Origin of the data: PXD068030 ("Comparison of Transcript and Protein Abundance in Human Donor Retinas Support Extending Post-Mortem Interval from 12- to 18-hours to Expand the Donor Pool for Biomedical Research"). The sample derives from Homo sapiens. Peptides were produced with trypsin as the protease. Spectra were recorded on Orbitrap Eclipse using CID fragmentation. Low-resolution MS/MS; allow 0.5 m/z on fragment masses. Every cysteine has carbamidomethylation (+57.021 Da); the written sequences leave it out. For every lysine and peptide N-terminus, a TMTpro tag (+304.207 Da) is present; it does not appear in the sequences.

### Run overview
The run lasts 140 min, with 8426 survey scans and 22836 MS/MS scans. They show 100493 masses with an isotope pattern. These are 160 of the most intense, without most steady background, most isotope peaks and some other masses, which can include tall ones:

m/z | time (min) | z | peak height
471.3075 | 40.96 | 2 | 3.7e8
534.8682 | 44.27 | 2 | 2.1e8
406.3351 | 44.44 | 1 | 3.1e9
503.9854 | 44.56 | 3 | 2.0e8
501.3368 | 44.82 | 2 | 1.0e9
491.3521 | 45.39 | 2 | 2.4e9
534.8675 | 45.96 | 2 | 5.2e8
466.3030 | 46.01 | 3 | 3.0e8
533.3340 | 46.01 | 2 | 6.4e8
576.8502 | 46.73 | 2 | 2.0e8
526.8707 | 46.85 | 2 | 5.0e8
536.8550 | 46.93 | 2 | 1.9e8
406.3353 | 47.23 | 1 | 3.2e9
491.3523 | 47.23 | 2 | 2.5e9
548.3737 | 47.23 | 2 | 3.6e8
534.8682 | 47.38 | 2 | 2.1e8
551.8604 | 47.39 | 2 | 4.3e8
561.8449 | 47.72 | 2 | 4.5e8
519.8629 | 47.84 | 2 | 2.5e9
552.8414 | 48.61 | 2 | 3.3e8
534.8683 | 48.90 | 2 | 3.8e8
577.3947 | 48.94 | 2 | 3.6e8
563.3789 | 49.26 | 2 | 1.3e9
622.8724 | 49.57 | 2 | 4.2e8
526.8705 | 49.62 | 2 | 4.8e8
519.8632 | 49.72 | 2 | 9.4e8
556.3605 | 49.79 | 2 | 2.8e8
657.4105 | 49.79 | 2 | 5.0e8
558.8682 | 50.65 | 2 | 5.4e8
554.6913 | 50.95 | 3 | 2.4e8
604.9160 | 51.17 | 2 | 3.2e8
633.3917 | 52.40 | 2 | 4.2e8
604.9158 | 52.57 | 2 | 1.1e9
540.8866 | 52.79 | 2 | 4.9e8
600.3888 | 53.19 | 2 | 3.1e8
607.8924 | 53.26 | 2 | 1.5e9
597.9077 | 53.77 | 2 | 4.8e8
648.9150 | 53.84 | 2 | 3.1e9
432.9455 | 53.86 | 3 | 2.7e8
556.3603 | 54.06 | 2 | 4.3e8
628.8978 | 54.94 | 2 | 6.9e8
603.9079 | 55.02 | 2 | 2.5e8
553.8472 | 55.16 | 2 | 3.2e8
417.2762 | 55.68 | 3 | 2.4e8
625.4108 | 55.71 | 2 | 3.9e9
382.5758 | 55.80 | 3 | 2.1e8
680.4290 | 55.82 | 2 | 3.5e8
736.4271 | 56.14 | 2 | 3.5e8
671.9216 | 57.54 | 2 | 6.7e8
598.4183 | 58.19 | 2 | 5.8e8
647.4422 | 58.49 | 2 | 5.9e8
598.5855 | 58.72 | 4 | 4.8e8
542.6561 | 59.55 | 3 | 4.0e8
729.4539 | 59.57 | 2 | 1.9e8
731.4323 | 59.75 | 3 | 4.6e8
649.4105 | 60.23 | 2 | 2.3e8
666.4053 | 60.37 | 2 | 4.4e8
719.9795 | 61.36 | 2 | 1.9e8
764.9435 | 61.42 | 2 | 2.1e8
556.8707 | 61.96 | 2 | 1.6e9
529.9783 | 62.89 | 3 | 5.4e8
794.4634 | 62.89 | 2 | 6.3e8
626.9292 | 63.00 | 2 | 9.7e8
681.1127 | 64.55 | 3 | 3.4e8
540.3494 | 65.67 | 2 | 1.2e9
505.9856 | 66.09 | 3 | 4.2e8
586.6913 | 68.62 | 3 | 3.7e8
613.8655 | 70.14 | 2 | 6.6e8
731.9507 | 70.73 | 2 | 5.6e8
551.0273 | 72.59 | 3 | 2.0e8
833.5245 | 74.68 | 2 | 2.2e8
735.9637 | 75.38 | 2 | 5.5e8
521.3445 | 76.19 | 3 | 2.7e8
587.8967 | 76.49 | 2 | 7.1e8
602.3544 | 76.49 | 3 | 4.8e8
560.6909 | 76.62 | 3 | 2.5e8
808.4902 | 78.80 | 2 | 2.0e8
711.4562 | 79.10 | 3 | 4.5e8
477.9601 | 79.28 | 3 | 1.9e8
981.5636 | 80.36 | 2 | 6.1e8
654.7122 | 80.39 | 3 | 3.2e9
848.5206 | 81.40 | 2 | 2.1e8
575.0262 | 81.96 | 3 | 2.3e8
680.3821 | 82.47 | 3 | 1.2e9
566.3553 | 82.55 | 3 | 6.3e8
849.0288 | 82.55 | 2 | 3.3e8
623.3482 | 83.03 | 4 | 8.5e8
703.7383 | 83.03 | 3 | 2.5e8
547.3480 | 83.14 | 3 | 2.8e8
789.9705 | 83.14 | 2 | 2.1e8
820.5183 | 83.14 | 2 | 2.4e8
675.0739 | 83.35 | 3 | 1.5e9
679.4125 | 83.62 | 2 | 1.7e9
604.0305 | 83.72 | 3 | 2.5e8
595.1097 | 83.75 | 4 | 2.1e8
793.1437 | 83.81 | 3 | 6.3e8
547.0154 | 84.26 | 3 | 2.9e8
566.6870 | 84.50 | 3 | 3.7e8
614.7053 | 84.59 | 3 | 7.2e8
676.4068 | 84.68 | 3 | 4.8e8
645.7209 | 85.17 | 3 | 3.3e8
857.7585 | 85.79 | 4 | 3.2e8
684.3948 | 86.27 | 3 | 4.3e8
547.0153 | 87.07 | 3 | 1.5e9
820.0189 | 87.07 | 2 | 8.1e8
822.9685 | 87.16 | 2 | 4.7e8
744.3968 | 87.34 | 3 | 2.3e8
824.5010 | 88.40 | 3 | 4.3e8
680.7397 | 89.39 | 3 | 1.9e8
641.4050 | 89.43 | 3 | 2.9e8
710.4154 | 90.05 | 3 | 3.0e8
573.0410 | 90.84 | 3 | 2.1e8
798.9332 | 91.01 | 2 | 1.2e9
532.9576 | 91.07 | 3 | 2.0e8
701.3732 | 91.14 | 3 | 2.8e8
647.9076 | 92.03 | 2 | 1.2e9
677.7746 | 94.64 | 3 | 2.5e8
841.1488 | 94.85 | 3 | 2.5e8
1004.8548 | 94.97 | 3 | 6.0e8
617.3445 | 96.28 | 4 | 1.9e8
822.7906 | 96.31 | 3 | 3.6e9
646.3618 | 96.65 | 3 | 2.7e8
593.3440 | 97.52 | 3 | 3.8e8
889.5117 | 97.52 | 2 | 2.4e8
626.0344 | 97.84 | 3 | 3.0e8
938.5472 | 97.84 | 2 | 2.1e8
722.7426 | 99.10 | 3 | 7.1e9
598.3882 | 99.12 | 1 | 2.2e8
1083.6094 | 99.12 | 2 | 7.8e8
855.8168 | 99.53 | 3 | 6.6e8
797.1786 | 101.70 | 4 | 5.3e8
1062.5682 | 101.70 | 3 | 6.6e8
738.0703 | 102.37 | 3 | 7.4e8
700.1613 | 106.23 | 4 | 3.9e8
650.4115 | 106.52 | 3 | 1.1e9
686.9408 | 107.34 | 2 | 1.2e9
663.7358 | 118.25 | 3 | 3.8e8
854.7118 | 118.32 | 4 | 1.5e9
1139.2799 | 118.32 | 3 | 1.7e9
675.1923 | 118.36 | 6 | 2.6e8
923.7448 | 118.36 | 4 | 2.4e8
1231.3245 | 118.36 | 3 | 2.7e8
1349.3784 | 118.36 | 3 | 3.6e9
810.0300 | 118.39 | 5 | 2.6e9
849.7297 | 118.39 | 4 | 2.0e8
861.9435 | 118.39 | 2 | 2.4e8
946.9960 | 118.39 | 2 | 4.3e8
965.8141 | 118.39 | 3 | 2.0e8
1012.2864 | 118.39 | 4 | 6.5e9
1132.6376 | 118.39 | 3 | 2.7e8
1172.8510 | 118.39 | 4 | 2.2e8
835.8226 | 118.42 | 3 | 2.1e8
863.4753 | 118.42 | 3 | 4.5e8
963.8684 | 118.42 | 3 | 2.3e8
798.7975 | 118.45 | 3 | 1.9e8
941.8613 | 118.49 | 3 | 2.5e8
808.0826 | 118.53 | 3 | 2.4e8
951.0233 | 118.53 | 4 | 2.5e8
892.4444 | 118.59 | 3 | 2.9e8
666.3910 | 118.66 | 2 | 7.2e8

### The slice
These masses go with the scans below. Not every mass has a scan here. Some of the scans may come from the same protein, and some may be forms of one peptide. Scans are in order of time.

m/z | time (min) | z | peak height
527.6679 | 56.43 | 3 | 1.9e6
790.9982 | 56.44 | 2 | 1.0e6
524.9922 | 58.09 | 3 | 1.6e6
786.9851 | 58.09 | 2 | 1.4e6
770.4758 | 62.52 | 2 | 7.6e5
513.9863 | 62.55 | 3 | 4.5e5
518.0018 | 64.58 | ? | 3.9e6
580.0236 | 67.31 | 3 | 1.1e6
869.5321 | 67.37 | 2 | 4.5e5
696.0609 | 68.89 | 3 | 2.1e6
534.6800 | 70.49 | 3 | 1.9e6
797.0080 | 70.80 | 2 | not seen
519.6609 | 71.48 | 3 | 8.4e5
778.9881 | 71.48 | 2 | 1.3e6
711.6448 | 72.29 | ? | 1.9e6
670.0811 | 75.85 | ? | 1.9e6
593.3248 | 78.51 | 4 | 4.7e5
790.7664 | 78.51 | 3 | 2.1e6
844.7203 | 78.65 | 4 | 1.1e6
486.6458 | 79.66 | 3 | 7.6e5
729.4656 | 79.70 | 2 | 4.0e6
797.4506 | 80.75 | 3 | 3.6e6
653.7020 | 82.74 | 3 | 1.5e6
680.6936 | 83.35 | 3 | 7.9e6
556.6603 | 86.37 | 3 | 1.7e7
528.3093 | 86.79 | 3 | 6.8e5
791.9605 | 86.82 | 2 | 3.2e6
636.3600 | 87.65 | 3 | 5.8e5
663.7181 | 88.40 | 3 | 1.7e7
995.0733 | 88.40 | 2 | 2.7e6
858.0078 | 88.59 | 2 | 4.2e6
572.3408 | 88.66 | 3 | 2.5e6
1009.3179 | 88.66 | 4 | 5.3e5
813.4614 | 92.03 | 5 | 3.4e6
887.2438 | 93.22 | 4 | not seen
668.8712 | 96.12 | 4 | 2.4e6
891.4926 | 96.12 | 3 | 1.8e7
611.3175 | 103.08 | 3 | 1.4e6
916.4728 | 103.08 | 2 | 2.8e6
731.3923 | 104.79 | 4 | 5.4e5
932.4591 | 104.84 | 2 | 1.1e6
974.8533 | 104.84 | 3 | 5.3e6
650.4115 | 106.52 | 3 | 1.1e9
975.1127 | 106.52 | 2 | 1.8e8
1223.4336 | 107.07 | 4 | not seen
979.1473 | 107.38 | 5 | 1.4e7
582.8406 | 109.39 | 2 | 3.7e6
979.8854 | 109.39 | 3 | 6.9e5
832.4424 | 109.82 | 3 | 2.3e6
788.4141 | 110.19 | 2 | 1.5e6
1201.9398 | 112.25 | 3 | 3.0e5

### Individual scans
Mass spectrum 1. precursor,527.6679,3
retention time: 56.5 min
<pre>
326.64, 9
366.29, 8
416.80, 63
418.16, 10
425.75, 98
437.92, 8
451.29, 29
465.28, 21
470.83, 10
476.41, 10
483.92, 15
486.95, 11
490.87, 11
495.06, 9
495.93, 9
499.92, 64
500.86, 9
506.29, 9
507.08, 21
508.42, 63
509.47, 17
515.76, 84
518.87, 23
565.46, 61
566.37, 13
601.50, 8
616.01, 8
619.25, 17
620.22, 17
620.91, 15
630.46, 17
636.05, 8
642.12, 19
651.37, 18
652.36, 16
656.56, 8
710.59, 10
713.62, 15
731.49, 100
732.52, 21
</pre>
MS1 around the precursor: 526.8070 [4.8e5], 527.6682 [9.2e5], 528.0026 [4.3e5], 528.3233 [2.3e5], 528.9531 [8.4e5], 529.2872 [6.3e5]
Peptide matches: {"LLVTPTSGGK": "99%"}
Peak assignments: {"y1": 451.29, "y2": 508.42, "y3": 565.46, "y4": 652.36, "y6++": 425.75, "y7++": 476.41, "b3": 630.46, "b4": 731.49, "b4++": 366.29, "b6++": 465.28, "b7-H2O++": 499.92, "y2 isotope": 509.47, "y3 isotope": 566.37, "b4 isotope": 732.52}

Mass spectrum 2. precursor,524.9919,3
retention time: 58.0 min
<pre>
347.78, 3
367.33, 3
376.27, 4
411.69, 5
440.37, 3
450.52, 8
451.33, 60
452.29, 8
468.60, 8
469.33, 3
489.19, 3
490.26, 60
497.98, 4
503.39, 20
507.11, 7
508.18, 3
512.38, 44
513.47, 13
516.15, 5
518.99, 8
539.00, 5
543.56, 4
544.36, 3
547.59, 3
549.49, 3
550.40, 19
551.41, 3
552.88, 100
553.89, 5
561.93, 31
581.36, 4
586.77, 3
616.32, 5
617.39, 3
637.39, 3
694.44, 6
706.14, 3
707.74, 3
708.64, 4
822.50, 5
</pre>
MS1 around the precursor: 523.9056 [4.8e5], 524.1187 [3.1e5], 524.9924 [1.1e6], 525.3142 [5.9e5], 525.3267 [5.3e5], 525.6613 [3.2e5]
Peptide matches: {"YLLQNSVK": "99%"}
Peak assignments: {"y1": 451.33, "y2": 550.40, "y3": 637.39, "y4++": 376.27, "b2": 581.36, "b3": 694.44, "b4": 822.50, "b5++": 468.60, "b6++": 512.38, "b7++": 561.93, "b6-H2O++": 503.39, "b7-H2O++": 552.88, "precursor-H2O+++": 518.99, "y1 isotope": 452.29, "y2 isotope": 551.41}

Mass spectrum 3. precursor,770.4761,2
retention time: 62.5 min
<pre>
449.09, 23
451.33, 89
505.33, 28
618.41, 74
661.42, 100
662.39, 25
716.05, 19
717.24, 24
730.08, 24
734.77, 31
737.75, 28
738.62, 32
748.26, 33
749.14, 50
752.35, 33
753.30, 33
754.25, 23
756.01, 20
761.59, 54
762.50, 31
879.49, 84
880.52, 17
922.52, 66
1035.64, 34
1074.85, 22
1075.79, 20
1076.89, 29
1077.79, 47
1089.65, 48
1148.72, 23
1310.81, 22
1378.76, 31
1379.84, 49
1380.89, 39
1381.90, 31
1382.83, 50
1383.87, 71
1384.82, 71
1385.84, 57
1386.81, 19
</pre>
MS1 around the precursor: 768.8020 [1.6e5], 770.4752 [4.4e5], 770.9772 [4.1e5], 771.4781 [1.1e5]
Peptide matches: {"SLLCTPIK": "99%"}
Peak assignments: {"y1": 451.33, "y3": 661.42, "y4": 762.50, "y5": 922.52, "y6": 1035.64, "y7": 1148.72, "b2": 505.33, "b3": 618.41, "b5": 879.49, "b7": 1089.65, "precursor-H2O++": 761.59, "y3 isotope": 662.39, "b5 isotope": 880.52}

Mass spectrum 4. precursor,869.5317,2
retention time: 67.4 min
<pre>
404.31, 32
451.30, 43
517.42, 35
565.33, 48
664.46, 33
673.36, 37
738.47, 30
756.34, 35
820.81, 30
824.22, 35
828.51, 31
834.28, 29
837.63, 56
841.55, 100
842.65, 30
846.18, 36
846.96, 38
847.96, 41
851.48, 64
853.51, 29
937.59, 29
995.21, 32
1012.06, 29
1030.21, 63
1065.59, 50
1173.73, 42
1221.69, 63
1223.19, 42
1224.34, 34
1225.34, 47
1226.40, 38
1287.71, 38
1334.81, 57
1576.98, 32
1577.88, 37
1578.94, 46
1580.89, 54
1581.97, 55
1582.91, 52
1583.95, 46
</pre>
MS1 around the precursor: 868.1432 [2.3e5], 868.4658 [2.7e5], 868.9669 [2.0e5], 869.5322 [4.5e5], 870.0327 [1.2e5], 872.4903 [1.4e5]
Peptide matches: {"VIGVCQLVNK": "99%"}
Peak assignments: {"y1": 451.30, "y2": 565.33, "y3": 664.46, "y6": 1065.59, "y8": 1221.69, "y9": 1334.81, "b1": 404.31, "b2": 517.42, "b4": 673.36, "b8": 1173.73, "b9": 1287.71}

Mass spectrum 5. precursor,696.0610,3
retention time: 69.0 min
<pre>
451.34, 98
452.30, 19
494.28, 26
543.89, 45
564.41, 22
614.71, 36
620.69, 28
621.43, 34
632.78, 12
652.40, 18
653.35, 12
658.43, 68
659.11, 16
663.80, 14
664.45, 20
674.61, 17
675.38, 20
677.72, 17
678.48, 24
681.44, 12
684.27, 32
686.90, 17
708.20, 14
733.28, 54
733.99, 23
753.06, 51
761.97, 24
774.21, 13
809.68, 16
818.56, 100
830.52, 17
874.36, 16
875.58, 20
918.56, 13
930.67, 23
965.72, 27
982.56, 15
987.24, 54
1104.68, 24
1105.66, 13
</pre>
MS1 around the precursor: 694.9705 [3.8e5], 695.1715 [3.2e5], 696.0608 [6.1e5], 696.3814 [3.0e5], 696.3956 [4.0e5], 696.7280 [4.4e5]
Peptide matches: {"LVCLQSVCNSGLK": "99%"}
Peak assignments: {"y1": 451.34, "y2": 564.41, "y3": 621.43, "y6": 982.56, "b5": 918.56, "b7": 1104.68, "b8++": 632.78, "b10++": 733.28, "b11++": 761.97, "b12++": 818.56, "b6-H2O++": 494.28, "b7-H2O++": 543.89, "b11-H2O++": 753.06, "b12-H2O++": 809.68, "y1 isotope": 452.30, "b7 isotope": 1105.66}

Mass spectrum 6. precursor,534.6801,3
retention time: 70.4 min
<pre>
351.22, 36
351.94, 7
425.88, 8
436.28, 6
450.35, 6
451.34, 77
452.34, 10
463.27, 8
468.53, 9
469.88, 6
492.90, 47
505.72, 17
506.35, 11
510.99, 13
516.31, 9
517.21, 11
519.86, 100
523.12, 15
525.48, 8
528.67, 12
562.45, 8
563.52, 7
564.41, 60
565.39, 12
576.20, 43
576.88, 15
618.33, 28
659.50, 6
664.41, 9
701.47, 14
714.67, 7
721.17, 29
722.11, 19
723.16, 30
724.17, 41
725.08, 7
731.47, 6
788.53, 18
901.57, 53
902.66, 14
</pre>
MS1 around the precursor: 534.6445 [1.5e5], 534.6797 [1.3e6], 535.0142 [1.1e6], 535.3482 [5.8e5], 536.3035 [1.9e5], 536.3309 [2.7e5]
Peptide matches: {"LAELGLHLK": "99%"}
Peak assignments: {"y1": 451.34, "y2": 564.41, "y3": 701.47, "y3++": 351.22, "y5++": 436.28, "y6++": 492.90, "b3": 618.33, "b4": 731.47, "b5": 788.53, "b6": 901.57, "b7++": 519.86, "b8++": 576.20, "b7-H2O++": 510.99, "precursor-H2O+++": 528.67, "y1 isotope": 452.34, "y2 isotope": 565.39, "b6 isotope": 902.66}

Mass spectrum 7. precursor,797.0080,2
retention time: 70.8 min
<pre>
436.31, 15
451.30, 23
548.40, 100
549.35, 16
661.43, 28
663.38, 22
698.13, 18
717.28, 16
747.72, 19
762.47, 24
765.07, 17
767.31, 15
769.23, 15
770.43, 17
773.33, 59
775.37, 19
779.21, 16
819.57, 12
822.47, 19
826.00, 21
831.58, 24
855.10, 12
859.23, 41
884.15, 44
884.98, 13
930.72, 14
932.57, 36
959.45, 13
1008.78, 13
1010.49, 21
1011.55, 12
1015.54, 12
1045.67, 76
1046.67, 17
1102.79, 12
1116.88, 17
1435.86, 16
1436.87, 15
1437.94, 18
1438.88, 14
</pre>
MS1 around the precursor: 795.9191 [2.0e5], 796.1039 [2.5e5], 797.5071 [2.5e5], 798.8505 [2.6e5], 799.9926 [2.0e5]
Peptide matches: {"MVQVGLLPK": "99%"}
Peak assignments: {"y1": 451.30, "y2": 548.40, "y3": 661.43, "y5": 831.58, "y6": 930.72, "b1": 436.31, "b3": 663.38, "b4": 762.47, "b5": 819.57, "b6": 932.57, "b7": 1045.67, "y2 isotope": 549.35, "b7 isotope": 1046.67}

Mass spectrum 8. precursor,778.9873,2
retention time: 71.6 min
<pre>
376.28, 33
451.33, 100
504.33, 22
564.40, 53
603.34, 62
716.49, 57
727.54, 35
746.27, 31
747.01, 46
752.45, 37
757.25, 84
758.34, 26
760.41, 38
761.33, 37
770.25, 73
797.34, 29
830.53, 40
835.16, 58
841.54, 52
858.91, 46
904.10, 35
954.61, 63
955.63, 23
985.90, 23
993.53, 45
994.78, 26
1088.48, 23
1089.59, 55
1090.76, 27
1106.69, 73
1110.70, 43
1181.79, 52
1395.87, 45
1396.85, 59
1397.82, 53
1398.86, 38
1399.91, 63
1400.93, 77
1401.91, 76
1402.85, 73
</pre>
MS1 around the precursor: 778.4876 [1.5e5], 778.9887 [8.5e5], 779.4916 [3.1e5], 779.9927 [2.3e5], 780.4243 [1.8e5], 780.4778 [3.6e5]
Peptide matches: {"AAGVLNYLK": "99%"}
Peak assignments: {"y1": 451.33, "y2": 564.40, "y3": 727.54, "y4": 841.54, "y5": 954.61, "y7": 1110.70, "y8": 1181.79, "b1": 376.28, "b3": 504.33, "b4": 603.34, "b5": 716.49, "b6": 830.53, "b7": 993.53, "b8": 1106.69, "precursor-H2O++": 770.25, "y5 isotope": 955.63}

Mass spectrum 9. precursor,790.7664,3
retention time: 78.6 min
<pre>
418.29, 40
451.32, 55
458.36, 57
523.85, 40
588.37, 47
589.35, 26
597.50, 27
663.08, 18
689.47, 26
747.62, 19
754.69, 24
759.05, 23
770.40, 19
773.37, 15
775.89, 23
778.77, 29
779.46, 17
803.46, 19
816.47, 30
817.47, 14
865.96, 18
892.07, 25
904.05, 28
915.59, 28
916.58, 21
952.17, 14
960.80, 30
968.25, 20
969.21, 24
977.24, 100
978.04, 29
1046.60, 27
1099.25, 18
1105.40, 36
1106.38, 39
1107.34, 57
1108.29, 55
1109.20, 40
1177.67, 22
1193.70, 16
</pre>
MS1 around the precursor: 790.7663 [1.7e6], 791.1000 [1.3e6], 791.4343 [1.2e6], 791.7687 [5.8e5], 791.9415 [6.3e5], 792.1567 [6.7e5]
Peptide matches: {"LPTAEVMFCTLNTHK": "99%"}
Peak assignments: {"y1": 451.32, "y3": 689.47, "y4": 803.46, "y5": 916.58, "y7": 1177.67, "y8++": 663.08, "y14++": 977.24, "b1": 418.29, "b5": 816.47, "b6": 915.59, "b7": 1046.60, "b7++": 523.85, "b8": 1193.70, "b8++": 597.50, "b13++": 892.07, "b14++": 960.80, "y2 or a3": 588.37, "b5 isotope": 817.47}

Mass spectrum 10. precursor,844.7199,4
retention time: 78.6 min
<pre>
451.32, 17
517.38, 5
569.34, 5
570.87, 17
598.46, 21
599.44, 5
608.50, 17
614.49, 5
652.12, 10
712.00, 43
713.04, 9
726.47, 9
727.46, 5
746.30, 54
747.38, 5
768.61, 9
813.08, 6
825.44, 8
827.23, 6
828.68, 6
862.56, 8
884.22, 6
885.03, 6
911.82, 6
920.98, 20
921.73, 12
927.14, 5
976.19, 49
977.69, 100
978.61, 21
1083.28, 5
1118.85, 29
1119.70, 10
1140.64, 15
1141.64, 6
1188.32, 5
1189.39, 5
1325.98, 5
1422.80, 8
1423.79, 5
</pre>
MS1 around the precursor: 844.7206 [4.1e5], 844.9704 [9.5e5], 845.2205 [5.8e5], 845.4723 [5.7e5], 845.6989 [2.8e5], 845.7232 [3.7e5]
Peptide matches: {"KQPAGNYSLSSVLPNAPDMAQFK": "90%"}
Peak assignments: {"y1": 451.32, "y2": 598.46, "y3": 726.47, "y7": 1140.64, "y7++": 570.87, "y10": 1422.80, "y10++": 712.00, "y11++": 768.61, "b4++": 517.38, "b12++": 920.98, "b13++": 977.69, "b15++": 1083.28, "b16++": 1118.85, "b20++": 1325.98, "b11-H2O++": 862.56, "y2 isotope": 599.44, "y3 isotope": 727.46, "y7 isotope": 1141.64, "y10 isotope": 1423.79}

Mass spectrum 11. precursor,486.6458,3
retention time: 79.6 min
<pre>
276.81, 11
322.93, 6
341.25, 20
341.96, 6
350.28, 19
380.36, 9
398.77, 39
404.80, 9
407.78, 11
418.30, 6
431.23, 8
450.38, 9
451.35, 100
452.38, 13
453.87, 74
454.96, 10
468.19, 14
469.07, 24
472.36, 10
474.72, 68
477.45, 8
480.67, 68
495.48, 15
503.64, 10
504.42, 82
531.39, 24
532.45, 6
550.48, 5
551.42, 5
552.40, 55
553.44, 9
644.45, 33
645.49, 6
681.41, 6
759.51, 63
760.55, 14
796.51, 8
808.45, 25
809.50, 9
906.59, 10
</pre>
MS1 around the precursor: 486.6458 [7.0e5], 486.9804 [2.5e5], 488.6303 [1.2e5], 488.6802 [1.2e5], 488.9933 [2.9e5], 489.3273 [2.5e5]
Peptide matches: {"ILIDFTK": "99%"}
Peak assignments: {"y1": 451.35, "y2": 552.40, "y2++": 276.81, "y3++": 350.28, "y4++": 407.78, "b1": 418.30, "b2": 531.39, "b3": 644.45, "b3++": 322.93, "b4": 759.51, "b4++": 380.36, "b5": 906.59, "b5++": 453.87, "b6++": 504.42, "y3-H2O": 681.41, "y4-H2O": 796.51, "b6-H2O++": 495.48, "precursor-H2O+++": 480.67, "y1 isotope": 452.38, "b2 isotope": 532.45, "y2 isotope": 553.44, "b3 isotope": 645.49, "b4 isotope": 760.55}

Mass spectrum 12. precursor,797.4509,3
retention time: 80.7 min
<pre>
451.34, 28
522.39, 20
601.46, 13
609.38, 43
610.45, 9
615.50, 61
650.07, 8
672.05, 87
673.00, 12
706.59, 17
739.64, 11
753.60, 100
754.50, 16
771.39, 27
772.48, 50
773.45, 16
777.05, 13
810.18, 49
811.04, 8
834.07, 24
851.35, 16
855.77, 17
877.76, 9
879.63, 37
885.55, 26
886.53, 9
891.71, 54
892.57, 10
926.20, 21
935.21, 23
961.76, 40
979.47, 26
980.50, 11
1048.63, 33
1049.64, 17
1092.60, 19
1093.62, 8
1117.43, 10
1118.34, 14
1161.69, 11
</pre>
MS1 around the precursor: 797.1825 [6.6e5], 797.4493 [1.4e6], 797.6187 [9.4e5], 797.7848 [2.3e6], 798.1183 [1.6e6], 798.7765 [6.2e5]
Peptide matches: {"FQNVADLHLYLYSAK": "99%"}
Peak assignments: {"y1": 451.34, "y2": 522.39, "y3": 609.38, "y4": 772.48, "y5": 885.55, "y6": 1048.63, "y7": 1161.69, "y8++": 650.07, "y9++": 706.59, "b6": 979.47, "b7": 1092.60, "b8++": 615.50, "b9++": 672.05, "b10++": 753.60, "b11++": 810.18, "b12++": 891.71, "b13++": 935.21, "b13-H2O++": 926.20, "y3 isotope": 610.45, "y4 isotope": 773.45, "y5 isotope": 886.53, "b6 isotope": 980.50, "y6 isotope": 1049.64, "b7 isotope": 1093.62}

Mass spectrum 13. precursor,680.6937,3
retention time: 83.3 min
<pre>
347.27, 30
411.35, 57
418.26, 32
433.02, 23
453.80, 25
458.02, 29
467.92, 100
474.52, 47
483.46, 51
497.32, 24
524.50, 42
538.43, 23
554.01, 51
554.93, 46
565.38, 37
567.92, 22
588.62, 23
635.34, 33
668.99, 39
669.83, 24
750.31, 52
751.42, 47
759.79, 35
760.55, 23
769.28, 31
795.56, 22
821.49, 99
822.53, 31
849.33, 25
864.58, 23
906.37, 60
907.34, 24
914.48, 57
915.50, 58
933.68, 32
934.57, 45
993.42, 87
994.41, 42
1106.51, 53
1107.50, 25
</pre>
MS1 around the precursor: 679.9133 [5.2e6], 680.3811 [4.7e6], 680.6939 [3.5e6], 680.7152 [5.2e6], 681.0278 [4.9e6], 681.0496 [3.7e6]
Peptide matches: {"LFQQILSGVDYCHR": "99%"}
Peak assignments: {"y4": 635.34, "y5": 750.31, "y6": 849.33, "y7": 906.37, "y7++": 453.80, "y8": 993.42, "y8++": 497.32, "y9": 1106.51, "y9++": 554.01, "b1": 418.26, "b2": 565.38, "b4": 821.49, "b5": 934.57, "b7++": 567.92, "b13++": 933.68, "b4 isotope": 822.53, "y7 isotope": 907.34, "y8 isotope": 994.41, "y9 isotope": 1107.50}

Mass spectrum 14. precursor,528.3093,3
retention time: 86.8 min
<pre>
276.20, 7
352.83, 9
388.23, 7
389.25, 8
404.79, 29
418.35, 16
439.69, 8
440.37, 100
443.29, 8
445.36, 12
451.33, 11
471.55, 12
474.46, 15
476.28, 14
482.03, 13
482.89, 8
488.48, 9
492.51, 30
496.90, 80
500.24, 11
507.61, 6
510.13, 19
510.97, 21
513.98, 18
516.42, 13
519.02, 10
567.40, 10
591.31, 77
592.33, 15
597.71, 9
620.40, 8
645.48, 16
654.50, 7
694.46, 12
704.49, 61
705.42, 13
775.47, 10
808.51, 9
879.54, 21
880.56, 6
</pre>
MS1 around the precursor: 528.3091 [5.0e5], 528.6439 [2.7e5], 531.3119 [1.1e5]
Peptide matches: {"IIYNAIDSLTR": "99%"}
Peak assignments: {"y2": 276.20, "y3": 389.25, "y4": 476.28, "y5": 591.31, "y6": 704.49, "y6++": 352.83, "y7": 775.47, "y7++": 388.23, "y8++": 445.36, "b1": 418.35, "b3": 694.46, "b4": 808.51, "b5": 879.54, "b5++": 440.37, "b6++": 496.90, "b8++": 597.71, "b9++": 654.50, "b9-H2O++": 645.48, "y5 isotope": 592.33, "y6 isotope": 705.42, "b5 isotope": 880.56}

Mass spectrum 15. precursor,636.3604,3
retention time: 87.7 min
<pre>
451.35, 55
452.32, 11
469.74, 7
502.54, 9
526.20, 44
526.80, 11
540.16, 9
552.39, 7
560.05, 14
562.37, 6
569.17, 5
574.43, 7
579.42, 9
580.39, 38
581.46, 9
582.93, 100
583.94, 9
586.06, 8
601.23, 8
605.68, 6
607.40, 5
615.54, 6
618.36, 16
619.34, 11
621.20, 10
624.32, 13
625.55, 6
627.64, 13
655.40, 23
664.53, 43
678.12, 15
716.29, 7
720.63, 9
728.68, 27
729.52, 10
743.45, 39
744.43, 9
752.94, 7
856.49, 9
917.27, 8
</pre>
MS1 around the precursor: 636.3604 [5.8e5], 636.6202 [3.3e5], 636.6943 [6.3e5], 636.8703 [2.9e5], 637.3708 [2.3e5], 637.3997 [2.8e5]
Peptide matches: {"MSMVANLLYEK": "99%"}
Peak assignments: {"y1": 451.35, "y2": 580.39, "y3": 743.45, "y4": 856.49, "y8++": 627.64, "b6++": 469.74, "b7++": 526.20, "b8++": 582.93, "b9++": 664.53, "y2-H2O": 562.37, "b9-H2O++": 655.40, "y1 isotope": 452.32, "y2 isotope": 581.46, "y3 isotope": 744.43}

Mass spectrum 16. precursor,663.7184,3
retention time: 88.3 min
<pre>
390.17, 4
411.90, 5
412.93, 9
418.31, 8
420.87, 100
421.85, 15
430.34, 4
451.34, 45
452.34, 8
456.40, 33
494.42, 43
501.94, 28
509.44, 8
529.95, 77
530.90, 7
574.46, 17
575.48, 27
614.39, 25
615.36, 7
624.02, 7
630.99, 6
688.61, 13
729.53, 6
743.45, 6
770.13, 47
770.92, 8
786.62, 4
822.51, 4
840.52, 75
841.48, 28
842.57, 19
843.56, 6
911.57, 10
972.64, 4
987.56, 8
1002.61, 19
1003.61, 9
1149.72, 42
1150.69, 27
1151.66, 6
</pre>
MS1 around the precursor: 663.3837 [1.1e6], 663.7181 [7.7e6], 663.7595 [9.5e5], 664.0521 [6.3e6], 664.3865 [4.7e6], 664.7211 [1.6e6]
Peptide matches: {"IPLTICFPEYK": "99%"}
Peak assignments: {"y1": 451.34, "y2": 614.39, "y3": 743.45, "y4": 840.52, "y4++": 420.87, "y5": 987.56, "y5++": 494.42, "y6++": 574.46, "y7++": 630.99, "y10++": 786.62, "b1": 418.31, "b4": 729.53, "b6": 1002.61, "b6++": 501.94, "b7": 1149.72, "b7++": 575.48, "b8++": 624.02, "b9++": 688.61, "b10++": 770.13, "y4-H2O": 822.51, "b5-H2O++": 412.93, "y1 isotope": 452.34, "y2 isotope": 615.36, "y4 isotope": 841.48, "b6 isotope": 1003.61, "b7 isotope": 1150.69}

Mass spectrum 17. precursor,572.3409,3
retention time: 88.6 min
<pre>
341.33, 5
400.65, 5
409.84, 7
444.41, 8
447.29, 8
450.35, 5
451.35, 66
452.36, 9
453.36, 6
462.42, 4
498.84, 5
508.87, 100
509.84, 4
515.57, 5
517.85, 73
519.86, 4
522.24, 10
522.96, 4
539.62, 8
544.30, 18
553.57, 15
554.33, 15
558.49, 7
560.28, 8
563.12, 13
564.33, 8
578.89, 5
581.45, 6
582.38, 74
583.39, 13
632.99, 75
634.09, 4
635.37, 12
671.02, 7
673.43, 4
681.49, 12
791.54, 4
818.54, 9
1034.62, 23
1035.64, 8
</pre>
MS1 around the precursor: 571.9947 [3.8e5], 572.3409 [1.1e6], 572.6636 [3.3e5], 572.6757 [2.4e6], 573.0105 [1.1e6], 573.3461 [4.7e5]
Peptide matches: {"WLTLSEVMK": "99%"}
Peak assignments: {"y1": 451.35, "y2": 582.38, "y3": 681.49, "y3++": 341.33, "b4": 818.54, "b4++": 409.84, "b6": 1034.62, "b6++": 517.85, "b8++": 632.99, "b5-H2O++": 444.41, "b6-H2O++": 508.87, "b7-H2O++": 558.49, "y1 isotope": 452.36, "y2 isotope": 583.39, "b6 isotope": 1035.64}

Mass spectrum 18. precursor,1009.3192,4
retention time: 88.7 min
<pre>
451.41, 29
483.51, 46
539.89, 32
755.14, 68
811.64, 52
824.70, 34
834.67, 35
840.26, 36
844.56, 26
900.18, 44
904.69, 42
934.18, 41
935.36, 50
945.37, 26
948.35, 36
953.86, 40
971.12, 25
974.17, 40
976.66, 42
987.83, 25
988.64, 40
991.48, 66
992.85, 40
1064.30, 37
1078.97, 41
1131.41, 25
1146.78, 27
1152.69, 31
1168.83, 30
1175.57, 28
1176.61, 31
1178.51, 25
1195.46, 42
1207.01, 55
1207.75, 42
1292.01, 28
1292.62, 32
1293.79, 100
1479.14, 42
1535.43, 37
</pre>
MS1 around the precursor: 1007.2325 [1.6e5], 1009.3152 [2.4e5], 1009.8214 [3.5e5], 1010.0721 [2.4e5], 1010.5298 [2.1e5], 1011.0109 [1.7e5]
Peptide matches: {"KIDIPSVFIGESSANSLKDEFTYEK": "99%"}
Peak assignments: {"y1": 451.41, "y4": 844.56, "y5": 991.48, "y8++": 834.67, "y15++": 1178.51, "y16++": 1207.01, "y20+++": 953.86, "y21++": 1479.14, "y22++": 1535.43, "b3++": 483.51, "b4++": 539.89, "b8++": 755.14, "b9++": 811.64, "b10++": 840.26, "b11++": 904.69, "b12++": 948.35, "b18+++": 934.18, "b21+++": 1064.30, "b23+++": 1152.69, "b24+++": 1195.46, "b23-NH3+++ or b23-H2O+++": 1146.78}

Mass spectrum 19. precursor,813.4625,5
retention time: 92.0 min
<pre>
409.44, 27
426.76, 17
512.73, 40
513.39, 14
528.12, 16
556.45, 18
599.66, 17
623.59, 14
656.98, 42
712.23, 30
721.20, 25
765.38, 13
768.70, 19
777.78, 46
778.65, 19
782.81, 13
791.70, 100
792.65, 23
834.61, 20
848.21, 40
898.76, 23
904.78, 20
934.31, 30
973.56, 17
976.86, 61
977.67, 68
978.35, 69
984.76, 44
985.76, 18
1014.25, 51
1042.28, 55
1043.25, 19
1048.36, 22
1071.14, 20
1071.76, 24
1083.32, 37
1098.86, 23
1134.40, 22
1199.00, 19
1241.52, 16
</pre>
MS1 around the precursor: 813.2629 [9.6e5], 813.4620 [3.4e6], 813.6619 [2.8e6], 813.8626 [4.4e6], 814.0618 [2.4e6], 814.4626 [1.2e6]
Peptide matches: {"KDGN(+0.98)ASGTTLLEALDCILPPTRPTDKPLR": "75%", "KDGNASGTTLLEALDCILPPTRPTDKPLR at M+1": "20%"}
Peak assignments under the best match: {"y4++": 409.44, "y11++": 791.70, "y12++": 848.21, "y13++": 904.78, "y14++": 984.76, "y14+++": 656.98, "y15++": 1042.28, "y16++": 1098.86, "y17++": 1134.40, "y18++": 1199.00, "y25+++": 1014.25, "b2++": 426.76, "b4++": 512.73, "b10++": 777.78, "b18++": 1241.52, "b25+++": 1083.32, "b11++ or b2-H2O": 834.61}

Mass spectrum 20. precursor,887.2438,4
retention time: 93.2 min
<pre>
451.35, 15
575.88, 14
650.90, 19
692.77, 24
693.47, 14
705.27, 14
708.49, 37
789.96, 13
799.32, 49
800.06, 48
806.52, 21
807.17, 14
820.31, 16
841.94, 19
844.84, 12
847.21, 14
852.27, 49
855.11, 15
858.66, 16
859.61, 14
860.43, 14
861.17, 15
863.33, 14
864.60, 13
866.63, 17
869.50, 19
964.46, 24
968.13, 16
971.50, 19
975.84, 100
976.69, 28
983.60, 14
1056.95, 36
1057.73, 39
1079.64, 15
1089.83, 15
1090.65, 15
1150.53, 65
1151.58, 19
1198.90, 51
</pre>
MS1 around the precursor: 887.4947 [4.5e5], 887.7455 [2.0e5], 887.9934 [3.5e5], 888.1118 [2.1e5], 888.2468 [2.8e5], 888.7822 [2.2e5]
Peptide matches: {"MAVDQDWPSVYPVAAPFKPSAVPLPVR": "60%"}
Peak assignments: {"y12++": 806.52, "y13++": 841.94, "y16++": 975.84, "y16+++": 650.90, "y17++": 1056.95, "y17+++": 705.27, "y20++": 1198.90, "b6": 964.46, "b15++": 968.13, "b7 or y19++": 1150.53}

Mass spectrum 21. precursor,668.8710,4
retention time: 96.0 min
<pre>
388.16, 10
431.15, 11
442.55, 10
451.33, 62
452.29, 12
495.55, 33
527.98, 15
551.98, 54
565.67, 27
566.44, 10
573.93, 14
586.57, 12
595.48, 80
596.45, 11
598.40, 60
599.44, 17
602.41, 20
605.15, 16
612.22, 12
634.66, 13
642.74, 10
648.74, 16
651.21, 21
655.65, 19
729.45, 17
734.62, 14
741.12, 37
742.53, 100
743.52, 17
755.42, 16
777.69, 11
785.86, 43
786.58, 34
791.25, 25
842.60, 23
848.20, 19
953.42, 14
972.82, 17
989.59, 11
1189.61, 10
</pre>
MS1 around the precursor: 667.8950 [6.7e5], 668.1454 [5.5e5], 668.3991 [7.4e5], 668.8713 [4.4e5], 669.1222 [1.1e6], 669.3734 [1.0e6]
Peptide matches: {"SPITGNDLSPPVSFNLMFK": "99%"}
Peak assignments: {"y1": 451.33, "y2": 598.40, "y3": 729.45, "b3": 602.41, "b7": 989.59, "b8++": 551.98, "b9": 1189.61, "b9++": 595.48, "b16++": 972.82, "b9-H2O++": 586.57, "y11++ or b13++": 785.86, "y4 or y12++": 842.60, "y1 isotope": 452.29, "y2 isotope": 599.44}

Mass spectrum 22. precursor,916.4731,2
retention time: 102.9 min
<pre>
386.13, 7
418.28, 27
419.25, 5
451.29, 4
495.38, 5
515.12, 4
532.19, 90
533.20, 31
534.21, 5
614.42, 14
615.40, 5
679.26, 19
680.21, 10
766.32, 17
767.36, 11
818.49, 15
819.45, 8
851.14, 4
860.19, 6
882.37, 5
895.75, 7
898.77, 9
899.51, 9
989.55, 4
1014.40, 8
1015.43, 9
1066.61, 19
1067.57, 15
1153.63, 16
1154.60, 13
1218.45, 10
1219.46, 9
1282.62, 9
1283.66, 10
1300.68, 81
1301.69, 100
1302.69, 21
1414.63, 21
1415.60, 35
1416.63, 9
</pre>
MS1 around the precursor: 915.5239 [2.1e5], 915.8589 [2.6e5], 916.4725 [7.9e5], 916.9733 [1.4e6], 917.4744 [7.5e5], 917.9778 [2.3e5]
Peptide matches: {"LPVGFTFSFPCQQ": "99%"}
Peak assignments: {"y4": 532.19, "y5": 679.26, "y6": 766.32, "y8": 1014.40, "y10": 1218.45, "y12": 1414.63, "b1": 418.28, "b3": 614.42, "b5": 818.49, "b7": 1066.61, "b8": 1153.63, "b9": 1300.68, "y4-NH3": 515.12, "b9-H2O": 1282.62, "b1 isotope": 419.25, "y4 isotope": 533.20, "b3 isotope": 615.40, "y5 isotope": 680.21, "y6 isotope": 767.36, "b5 isotope": 819.45, "b7 isotope": 1067.57, "b8 isotope": 1154.60, "y10 isotope": 1219.46}

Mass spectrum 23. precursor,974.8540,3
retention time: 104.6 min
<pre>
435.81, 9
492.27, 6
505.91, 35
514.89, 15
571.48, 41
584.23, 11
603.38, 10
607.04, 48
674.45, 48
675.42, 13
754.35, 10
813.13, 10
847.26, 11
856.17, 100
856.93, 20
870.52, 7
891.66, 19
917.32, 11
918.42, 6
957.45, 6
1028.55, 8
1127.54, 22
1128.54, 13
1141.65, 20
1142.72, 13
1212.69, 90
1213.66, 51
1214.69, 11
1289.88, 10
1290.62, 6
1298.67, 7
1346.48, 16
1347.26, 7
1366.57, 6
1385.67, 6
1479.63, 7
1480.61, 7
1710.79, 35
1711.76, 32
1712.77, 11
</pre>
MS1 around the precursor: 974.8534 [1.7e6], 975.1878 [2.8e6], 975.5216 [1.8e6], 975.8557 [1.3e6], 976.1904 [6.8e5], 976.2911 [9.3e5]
Peptide matches: {"AQVAPVSALAPGGNSGNPIYDFFLGR": "99%"}
Peak assignments: {"y4": 492.27, "y6": 754.35, "y7": 917.32, "y9": 1127.54, "y11": 1298.67, "y12": 1385.67, "y16": 1710.79, "y16++": 856.17, "y17++": 891.66, "b3": 603.38, "b4": 674.45, "b6": 870.52, "b6++": 435.81, "b7": 957.45, "b8": 1028.55, "b8++": 514.89, "b9": 1141.65, "b9++": 571.48, "b10": 1212.69, "b10++": 607.04, "b15++": 813.13, "b23++": 1289.88, "b24++": 1346.48, "b4 isotope": 675.42, "y7 isotope": 918.42, "y9 isotope": 1128.54, "b10 isotope": 1213.66, "y16 isotope": 1711.76}

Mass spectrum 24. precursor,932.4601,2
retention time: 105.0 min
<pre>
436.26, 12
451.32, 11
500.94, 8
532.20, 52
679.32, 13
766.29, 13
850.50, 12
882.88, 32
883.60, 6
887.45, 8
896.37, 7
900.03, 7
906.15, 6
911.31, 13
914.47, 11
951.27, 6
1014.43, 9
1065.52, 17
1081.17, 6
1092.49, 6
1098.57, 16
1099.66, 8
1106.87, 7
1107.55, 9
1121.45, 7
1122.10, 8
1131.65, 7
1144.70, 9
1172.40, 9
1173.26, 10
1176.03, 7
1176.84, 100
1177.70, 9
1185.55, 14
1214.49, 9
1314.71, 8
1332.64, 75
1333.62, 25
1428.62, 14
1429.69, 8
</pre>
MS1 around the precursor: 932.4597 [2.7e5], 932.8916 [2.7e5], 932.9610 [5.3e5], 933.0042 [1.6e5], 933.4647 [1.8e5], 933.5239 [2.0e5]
Peptide matches: {"MPLGFTFSFPCQQ": "99%"}
Peak assignments: {"y4": 532.20, "y5": 679.32, "y6": 766.29, "y8": 1014.43, "y12": 1428.62, "b1": 436.26, "b5": 850.50, "b7": 1098.57, "b8": 1185.55, "b9": 1332.64, "b10": 1429.69, "y7-NH3": 896.37, "b9-H2O": 1314.71, "b7 isotope": 1099.66, "b9 isotope": 1333.62}

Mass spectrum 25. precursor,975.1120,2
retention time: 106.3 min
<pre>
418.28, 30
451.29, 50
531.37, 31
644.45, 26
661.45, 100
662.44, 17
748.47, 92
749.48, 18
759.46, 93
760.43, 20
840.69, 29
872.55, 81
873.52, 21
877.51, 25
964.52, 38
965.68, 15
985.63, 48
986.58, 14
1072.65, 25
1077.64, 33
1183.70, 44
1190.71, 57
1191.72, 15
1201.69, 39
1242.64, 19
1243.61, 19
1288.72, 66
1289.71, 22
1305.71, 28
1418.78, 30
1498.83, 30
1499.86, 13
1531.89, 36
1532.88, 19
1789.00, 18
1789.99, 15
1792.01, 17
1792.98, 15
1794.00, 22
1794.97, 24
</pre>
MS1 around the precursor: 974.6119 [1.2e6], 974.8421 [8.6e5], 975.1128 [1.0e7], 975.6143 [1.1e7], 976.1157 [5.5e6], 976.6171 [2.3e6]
Peptide matches: {"IILDLISESPIK": "99%"}
Peak assignments: {"y1": 451.29, "y3": 661.45, "y4": 748.47, "y5": 877.51, "y6": 964.52, "y7": 1077.64, "y8": 1190.71, "y9": 1305.71, "y10": 1418.78, "y11": 1531.89, "b1": 418.28, "b2": 531.37, "b3": 644.45, "b4": 759.46, "b5": 872.55, "b6": 985.63, "b7": 1072.65, "b8": 1201.69, "b9": 1288.72, "b11": 1498.83, "b8-H2O": 1183.70, "y3 isotope": 662.44, "y4 isotope": 749.48, "b4 isotope": 760.43, "b5 isotope": 873.52, "y6 isotope": 965.68, "b6 isotope": 986.58, "y8 isotope": 1191.72, "b9 isotope": 1289.71, "b11 isotope": 1499.86, "y11 isotope": 1532.88}

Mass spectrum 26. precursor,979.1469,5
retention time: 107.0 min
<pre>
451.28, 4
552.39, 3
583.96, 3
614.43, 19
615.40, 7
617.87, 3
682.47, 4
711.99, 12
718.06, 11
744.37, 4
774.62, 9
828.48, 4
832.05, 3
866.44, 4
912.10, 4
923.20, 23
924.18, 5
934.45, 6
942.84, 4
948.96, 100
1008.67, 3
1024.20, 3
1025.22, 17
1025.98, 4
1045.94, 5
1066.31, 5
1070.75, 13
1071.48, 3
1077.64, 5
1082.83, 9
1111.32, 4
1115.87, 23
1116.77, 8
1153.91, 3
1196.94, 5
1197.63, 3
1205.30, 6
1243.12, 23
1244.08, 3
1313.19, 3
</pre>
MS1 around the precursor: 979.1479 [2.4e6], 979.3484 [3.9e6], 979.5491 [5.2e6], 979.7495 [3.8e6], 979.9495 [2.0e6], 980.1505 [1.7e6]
Peptide matches: {"DGNASGTTLLEALDCILPPTRPTDKPLRLPLQ(+0.98)DVYK": "65%"}
Peak assignments: {"y1": 451.28, "y2": 614.43, "y4": 828.48, "y6": 1070.75, "y15++": 1196.94, "y19+++": 948.96, "y23+++": 1115.87, "b8": 1008.67, "b12++": 718.06, "b13++": 774.62, "b17++": 1025.22, "b25+++": 1082.83, "y2 isotope": 615.40}

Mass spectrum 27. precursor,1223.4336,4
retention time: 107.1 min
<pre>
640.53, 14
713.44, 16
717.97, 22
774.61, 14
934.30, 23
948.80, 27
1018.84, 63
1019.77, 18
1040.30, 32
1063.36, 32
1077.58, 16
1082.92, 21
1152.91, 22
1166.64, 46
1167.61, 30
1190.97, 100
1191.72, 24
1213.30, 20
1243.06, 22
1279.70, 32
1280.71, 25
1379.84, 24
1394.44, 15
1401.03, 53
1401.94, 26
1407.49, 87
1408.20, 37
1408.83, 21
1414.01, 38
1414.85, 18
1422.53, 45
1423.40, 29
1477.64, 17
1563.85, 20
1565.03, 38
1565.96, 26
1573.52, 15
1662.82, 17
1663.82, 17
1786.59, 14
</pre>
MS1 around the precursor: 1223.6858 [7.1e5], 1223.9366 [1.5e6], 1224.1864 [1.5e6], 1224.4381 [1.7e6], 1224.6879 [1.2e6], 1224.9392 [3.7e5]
Peptide matches: {"DGNASGTTLLEALDCILPPTRPTDKPLRLPLQDVYK": "60%"}
Peak assignments: {"y3": 713.44, "y7": 1166.64, "y8": 1279.70, "y8++": 640.53, "b13++": 774.61, "b14": 1662.82, "b24++": 1407.49, "b25+++": 1082.92, "y7 isotope": 1167.61, "y8 isotope": 1280.71, "b14 isotope": 1663.82}

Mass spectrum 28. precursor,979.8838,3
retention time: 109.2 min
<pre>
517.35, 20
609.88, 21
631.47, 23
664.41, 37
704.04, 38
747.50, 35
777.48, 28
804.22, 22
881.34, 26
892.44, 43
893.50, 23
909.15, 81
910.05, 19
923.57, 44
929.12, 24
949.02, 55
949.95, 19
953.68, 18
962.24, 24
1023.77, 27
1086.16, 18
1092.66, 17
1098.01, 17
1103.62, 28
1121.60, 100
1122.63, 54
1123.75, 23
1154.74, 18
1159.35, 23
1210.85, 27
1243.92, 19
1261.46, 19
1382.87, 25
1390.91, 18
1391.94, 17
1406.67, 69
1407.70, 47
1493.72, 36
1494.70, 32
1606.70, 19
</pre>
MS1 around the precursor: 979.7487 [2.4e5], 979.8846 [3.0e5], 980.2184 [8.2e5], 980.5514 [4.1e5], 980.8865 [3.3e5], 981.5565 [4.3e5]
Peptide matches: {"IVFLDTQPILSPSILDHLINNDR": "99%"}
Peak assignments: {"y7": 881.34, "y12": 1406.67, "y12++": 704.04, "y13": 1493.72, "y13++": 747.50, "y14": 1606.70, "y14++": 804.22, "y16++": 909.15, "y18++": 1023.77, "b2": 517.35, "b3": 664.41, "b4": 777.48, "b5": 892.44, "b7": 1121.60, "b8++": 609.88, "b17++": 1098.01, "b19++": 1210.85, "b7-H2O": 1103.62, "b5 isotope": 893.50, "b7 isotope": 1122.63, "y12 isotope": 1407.70, "y13 isotope": 1494.70}

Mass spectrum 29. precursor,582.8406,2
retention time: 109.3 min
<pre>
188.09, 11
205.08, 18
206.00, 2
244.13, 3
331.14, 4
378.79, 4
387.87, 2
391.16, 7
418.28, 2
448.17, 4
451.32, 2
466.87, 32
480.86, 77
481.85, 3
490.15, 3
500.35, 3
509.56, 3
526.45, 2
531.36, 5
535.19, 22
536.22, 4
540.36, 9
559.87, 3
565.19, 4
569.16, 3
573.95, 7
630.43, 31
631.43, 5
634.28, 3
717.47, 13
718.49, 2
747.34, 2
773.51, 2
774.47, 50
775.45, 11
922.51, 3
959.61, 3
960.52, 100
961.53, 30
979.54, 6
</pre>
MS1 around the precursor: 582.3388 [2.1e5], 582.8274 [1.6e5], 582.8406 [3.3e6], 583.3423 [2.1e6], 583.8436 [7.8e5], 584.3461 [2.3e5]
Peptide matches: {"LLVSGWW": "99%"}
Peak assignments: {"y1": 205.08, "y2": 391.16, "y3": 448.17, "y4": 535.19, "y5": 634.28, "y6": 747.34, "b1": 418.28, "b2": 531.36, "b3": 630.43, "b4": 717.47, "b5": 774.47, "b6": 960.52, "y1-NH3": 188.09, "precursor-H2O++": 573.95, "y4 isotope": 536.22, "b3 isotope": 631.43, "b4 isotope": 718.49, "b5 isotope": 775.45, "b6 isotope": 961.53}

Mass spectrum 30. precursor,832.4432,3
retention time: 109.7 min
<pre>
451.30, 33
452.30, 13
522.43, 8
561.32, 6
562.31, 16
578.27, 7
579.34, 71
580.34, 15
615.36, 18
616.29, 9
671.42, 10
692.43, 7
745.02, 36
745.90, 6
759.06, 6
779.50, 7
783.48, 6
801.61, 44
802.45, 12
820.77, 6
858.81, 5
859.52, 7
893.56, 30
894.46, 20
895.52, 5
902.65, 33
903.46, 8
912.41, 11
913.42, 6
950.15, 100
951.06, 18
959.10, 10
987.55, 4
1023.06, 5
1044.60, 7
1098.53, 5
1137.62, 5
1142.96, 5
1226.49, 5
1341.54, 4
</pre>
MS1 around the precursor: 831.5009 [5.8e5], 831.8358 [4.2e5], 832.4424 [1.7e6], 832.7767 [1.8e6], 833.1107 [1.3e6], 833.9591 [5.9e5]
Peptide matches: {"FYPAEWQDFLDSLQK": "99%"}
Peak assignments: {"y1": 451.30, "y2": 579.34, "y3": 692.43, "y4": 779.50, "b2": 615.36, "b5": 912.41, "b6": 1098.53, "b7": 1226.49, "b8": 1341.54, "b8++": 671.42, "b9++": 745.02, "b10++": 801.61, "b11++": 858.81, "b12++": 902.65, "b13++": 959.10, "y2-H2O": 561.32, "y2-NH3": 562.31, "y7-NH3": 1137.62, "b12-H2O++": 893.56, "b13-H2O++": 950.15, "y2 isotope": 580.34, "b2 isotope": 616.29, "b5 isotope": 913.42}

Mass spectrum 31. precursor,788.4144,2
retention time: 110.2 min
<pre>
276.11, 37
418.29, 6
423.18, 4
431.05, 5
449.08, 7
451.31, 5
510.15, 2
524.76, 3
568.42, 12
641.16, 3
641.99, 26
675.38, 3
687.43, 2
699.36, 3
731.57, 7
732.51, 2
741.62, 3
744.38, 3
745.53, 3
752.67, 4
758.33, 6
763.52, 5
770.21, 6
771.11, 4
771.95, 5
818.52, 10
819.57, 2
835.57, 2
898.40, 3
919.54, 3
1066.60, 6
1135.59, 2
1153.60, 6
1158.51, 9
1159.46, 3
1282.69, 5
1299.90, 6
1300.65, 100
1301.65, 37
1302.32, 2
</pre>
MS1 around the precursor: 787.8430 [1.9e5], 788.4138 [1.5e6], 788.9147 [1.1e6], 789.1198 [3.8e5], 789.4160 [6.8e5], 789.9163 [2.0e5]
Against scan 22, the neutral mass is about 256.12 Da lighter. The peaks in common include that scan's b1, b5, b7, b8 and b9. Shifted by that mass: scan 22's y4 to 276.11 (y2 here), y5 to 423.18 (y3 here), y6 to 510.15 (y4 here), y8 to 758.33 (y6 here), y12 to 1158.51 (y10 here).
Peptide matches: {"LPVGFTFSFPC": "99%"}
Peak assignments: {"y2": 276.11, "y3": 423.18, "y4": 510.15, "y6": 758.33, "y10": 1158.51, "b1": 418.29, "b5": 818.52, "b6": 919.54, "b7": 1066.60, "b8": 1153.60, "b9": 1300.65, "b8-H2O": 1135.59, "b9-H2O": 1282.69, "b5 isotope": 819.57, "y10 isotope": 1159.46, "b9 isotope": 1301.65}

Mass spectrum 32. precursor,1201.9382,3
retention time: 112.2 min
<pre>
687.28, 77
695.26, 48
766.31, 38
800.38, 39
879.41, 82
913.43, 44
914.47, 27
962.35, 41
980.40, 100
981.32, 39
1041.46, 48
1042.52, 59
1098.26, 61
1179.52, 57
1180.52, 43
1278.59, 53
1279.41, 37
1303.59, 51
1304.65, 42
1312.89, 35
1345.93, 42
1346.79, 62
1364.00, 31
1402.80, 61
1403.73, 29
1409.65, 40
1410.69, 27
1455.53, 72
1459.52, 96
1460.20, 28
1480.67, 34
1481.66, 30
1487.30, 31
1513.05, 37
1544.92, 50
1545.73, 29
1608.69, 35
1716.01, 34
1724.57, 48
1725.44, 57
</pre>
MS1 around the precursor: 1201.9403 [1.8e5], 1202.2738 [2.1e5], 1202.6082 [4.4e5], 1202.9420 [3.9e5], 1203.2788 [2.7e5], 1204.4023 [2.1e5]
Peptide matches: {"CDDAITPLLNQWTYQAMVHELLGINNNR": "99%"}
Peak assignments: {"y6": 687.28, "y7": 800.38, "y8": 913.43, "y9": 1042.52, "y10": 1179.52, "y11": 1278.59, "y12": 1409.65, "y13": 1480.67, "y14": 1608.69, "y22++": 1312.89, "y25++": 1455.53, "y26++": 1513.05, "b3": 695.26, "b4": 766.31, "b5": 879.41, "b6": 980.40, "b9": 1303.59, "b16++": 1098.26, "b20++": 1345.93, "b21++": 1402.80, "b22++": 1459.52, "b6-H2O": 962.35, "y8 isotope": 914.47, "b6 isotope": 981.32, "y10 isotope": 1180.52, "y11 isotope": 1279.41, "b9 isotope": 1304.65, "y12 isotope": 1410.69, "y13 isotope": 1481.66}

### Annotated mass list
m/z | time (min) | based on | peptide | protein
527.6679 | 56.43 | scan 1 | LLVTPTSGGK | COL14A1
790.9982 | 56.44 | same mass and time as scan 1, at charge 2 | LLVTPTSGGK | COL14A1
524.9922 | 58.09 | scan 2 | YLLQNSVK | HNRNPK
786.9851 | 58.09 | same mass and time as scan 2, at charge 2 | YLLQNSVK | HNRNPK
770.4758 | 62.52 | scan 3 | SLLCTPIK | PDE5A
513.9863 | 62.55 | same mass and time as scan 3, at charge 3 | SLLCTPIK | PDE5A
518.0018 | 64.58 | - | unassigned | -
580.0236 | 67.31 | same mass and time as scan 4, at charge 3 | VIGVCQLVNK | PDE5A
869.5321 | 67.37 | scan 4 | VIGVCQLVNK | PDE5A
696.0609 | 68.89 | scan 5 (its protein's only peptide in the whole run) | LVCLQSVCNSGLK | VPS33A (rests on one peptide)
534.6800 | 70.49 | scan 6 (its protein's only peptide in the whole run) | LAELGLHLK | CALCOCO1 (rests on one peptide)
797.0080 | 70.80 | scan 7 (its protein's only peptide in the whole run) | MVQVGLLPK | KIFAP3 (rests on one peptide)
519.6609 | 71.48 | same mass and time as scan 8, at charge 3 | AAGVLNYLK | RHPN2 (or a close relative)
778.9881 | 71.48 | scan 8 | AAGVLNYLK | RHPN2 (or a close relative)
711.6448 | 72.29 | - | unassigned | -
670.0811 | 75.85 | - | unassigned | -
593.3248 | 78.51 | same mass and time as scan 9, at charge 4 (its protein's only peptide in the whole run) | LPTAEVMFCTLNTHK | GIPC1 (rests on one peptide)
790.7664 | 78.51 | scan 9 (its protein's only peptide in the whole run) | LPTAEVMFCTLNTHK | GIPC1 (rests on one peptide)
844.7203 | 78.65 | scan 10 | KQPAGNYSLSSVLPNAPDMAQFK | ARFGAP3
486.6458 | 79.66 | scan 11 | ILIDFTK | HK1 (or a close relative)
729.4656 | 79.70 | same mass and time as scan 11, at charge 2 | ILIDFTK | HK1 (or a close relative)
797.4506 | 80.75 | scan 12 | FQNVADLHLYLYSAK | GARS1
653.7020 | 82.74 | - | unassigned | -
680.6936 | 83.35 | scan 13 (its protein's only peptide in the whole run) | LFQQILSGVDYCHR | PRKAA1 (rests on one peptide)
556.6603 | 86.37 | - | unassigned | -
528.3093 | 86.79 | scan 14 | IIYNAIDSLTR | GNAZ
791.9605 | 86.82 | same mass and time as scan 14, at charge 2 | IIYNAIDSLTR | GNAZ
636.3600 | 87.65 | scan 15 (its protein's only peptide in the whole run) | MSMVANLLYEK | PSMB3 (rests on one peptide)
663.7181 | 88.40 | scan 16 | IPLTICFPEYK | GNAZ
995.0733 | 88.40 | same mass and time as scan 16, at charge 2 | IPLTICFPEYK | GNAZ
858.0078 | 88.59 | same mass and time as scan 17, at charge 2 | WLTLSEVMK | RHPN2
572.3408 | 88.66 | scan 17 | WLTLSEVMK | RHPN2
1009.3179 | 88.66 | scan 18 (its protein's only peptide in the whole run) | KIDIPSVFIGESSANSLKDEFTYEK | RNF13 (rests on one peptide)
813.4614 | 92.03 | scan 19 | KDGN(+0.98)ASGTTLLEALDCILPPTRPTDKPLR (uncertain) | EEF1A1 (or a close relative)
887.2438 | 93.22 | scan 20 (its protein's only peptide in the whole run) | MAVDQDWPSVYPVAAPFKPSAVPLPVR (uncertain) | MRPS35, if the peptide is right (rests on one peptide)
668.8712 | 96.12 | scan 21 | SPITGNDLSPPVSFNLMFK | GARS1
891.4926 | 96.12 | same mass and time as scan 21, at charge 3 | SPITGNDLSPPVSFNLMFK | GARS1
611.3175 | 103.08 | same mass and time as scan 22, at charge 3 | LPVGFTFSFPCQQ | HK1
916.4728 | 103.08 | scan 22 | LPVGFTFSFPCQQ | HK1
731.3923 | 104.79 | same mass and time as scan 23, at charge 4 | AQVAPVSALAPGGNSGNPIYDFFLGR | TM7SF2
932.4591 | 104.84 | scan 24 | MPLGFTFSFPCQQ | HK1
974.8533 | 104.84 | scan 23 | AQVAPVSALAPGGNSGNPIYDFFLGR | TM7SF2
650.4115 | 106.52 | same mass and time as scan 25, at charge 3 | IILDLISESPIK | HNRNPK
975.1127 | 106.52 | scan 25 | IILDLISESPIK | HNRNPK
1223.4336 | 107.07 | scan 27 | DGNASGTTLLEALDCILPPTRPTDKPLRLPLQDVYK (uncertain) | EEF1A1 (or a close relative), if the peptide is right
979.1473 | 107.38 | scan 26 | DGNASGTTLLEALDCILPPTRPTDKPLRLPLQ(+0.98)DVYK (uncertain) | EEF1A1 (or a close relative), if the peptide is right
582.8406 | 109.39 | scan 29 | LLVSGWW | TM7SF2 (or a close relative)
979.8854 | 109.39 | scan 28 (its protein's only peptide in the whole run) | IVFLDTQPILSPSILDHLINNDR | SMG9 (rests on one peptide)
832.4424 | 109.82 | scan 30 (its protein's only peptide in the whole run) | FYPAEWQDFLDSLQK | NOP16 (rests on one peptide)
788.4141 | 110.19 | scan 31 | LPVGFTFSFPC | HK1
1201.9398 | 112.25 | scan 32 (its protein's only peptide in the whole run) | CDDAITPLLNQWTYQAMVHELLGINNNR | VPS45 (rests on one peptide)

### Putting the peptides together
- Scans 2 and 25: 2 peptides of Heterogeneous nuclear ribonucleoprotein K (HNRNPK, P61978). These scans cover residues 208-219 and 449-456 of its 463 residues.
- Scans 3 and 4: 2 peptides of cGMP-specific 3',5'-cyclic phosphodiesterase (PDE5A, O76074). These scans cover residues 450-457 and 464-473 of its 875 residues.
- Scans 8 and 17: 2 peptides of Rhophilin-2 (RHPN2, Q8IUC4). These scans cover residues 252-260 and 568-576 of its 686 residues. 1 of the peptides could also come from a close relative.
- Scans 11, 22, 24 and 31: 4 peptides of Hexokinase-1 (HK1, P19367). These scans cover residues 148-160, 596-608 and 757-763 of its 917 residues. 1 of the peptides could also come from a close relative.
- Scans 12 and 21: 2 peptides of Glycine--tRNA ligase (GARS1, P41250). These scans cover residues 265-283 and 365-379 of its 739 residues.
- Scans 14 and 16: 2 peptides of Guanine nucleotide-binding protein G(z) subunit alpha (GNAZ, P19086). These scans cover residues 73-83 and 282-292 of its 355 residues.
- Scans 23 and 29: 2 peptides of Delta(14)-sterol reductase TM7SF2 (TM7SF2, O76062). These scans cover residues 152-177 and 337-343 of its 418 residues. 1 of the peptides could also come from a close relative.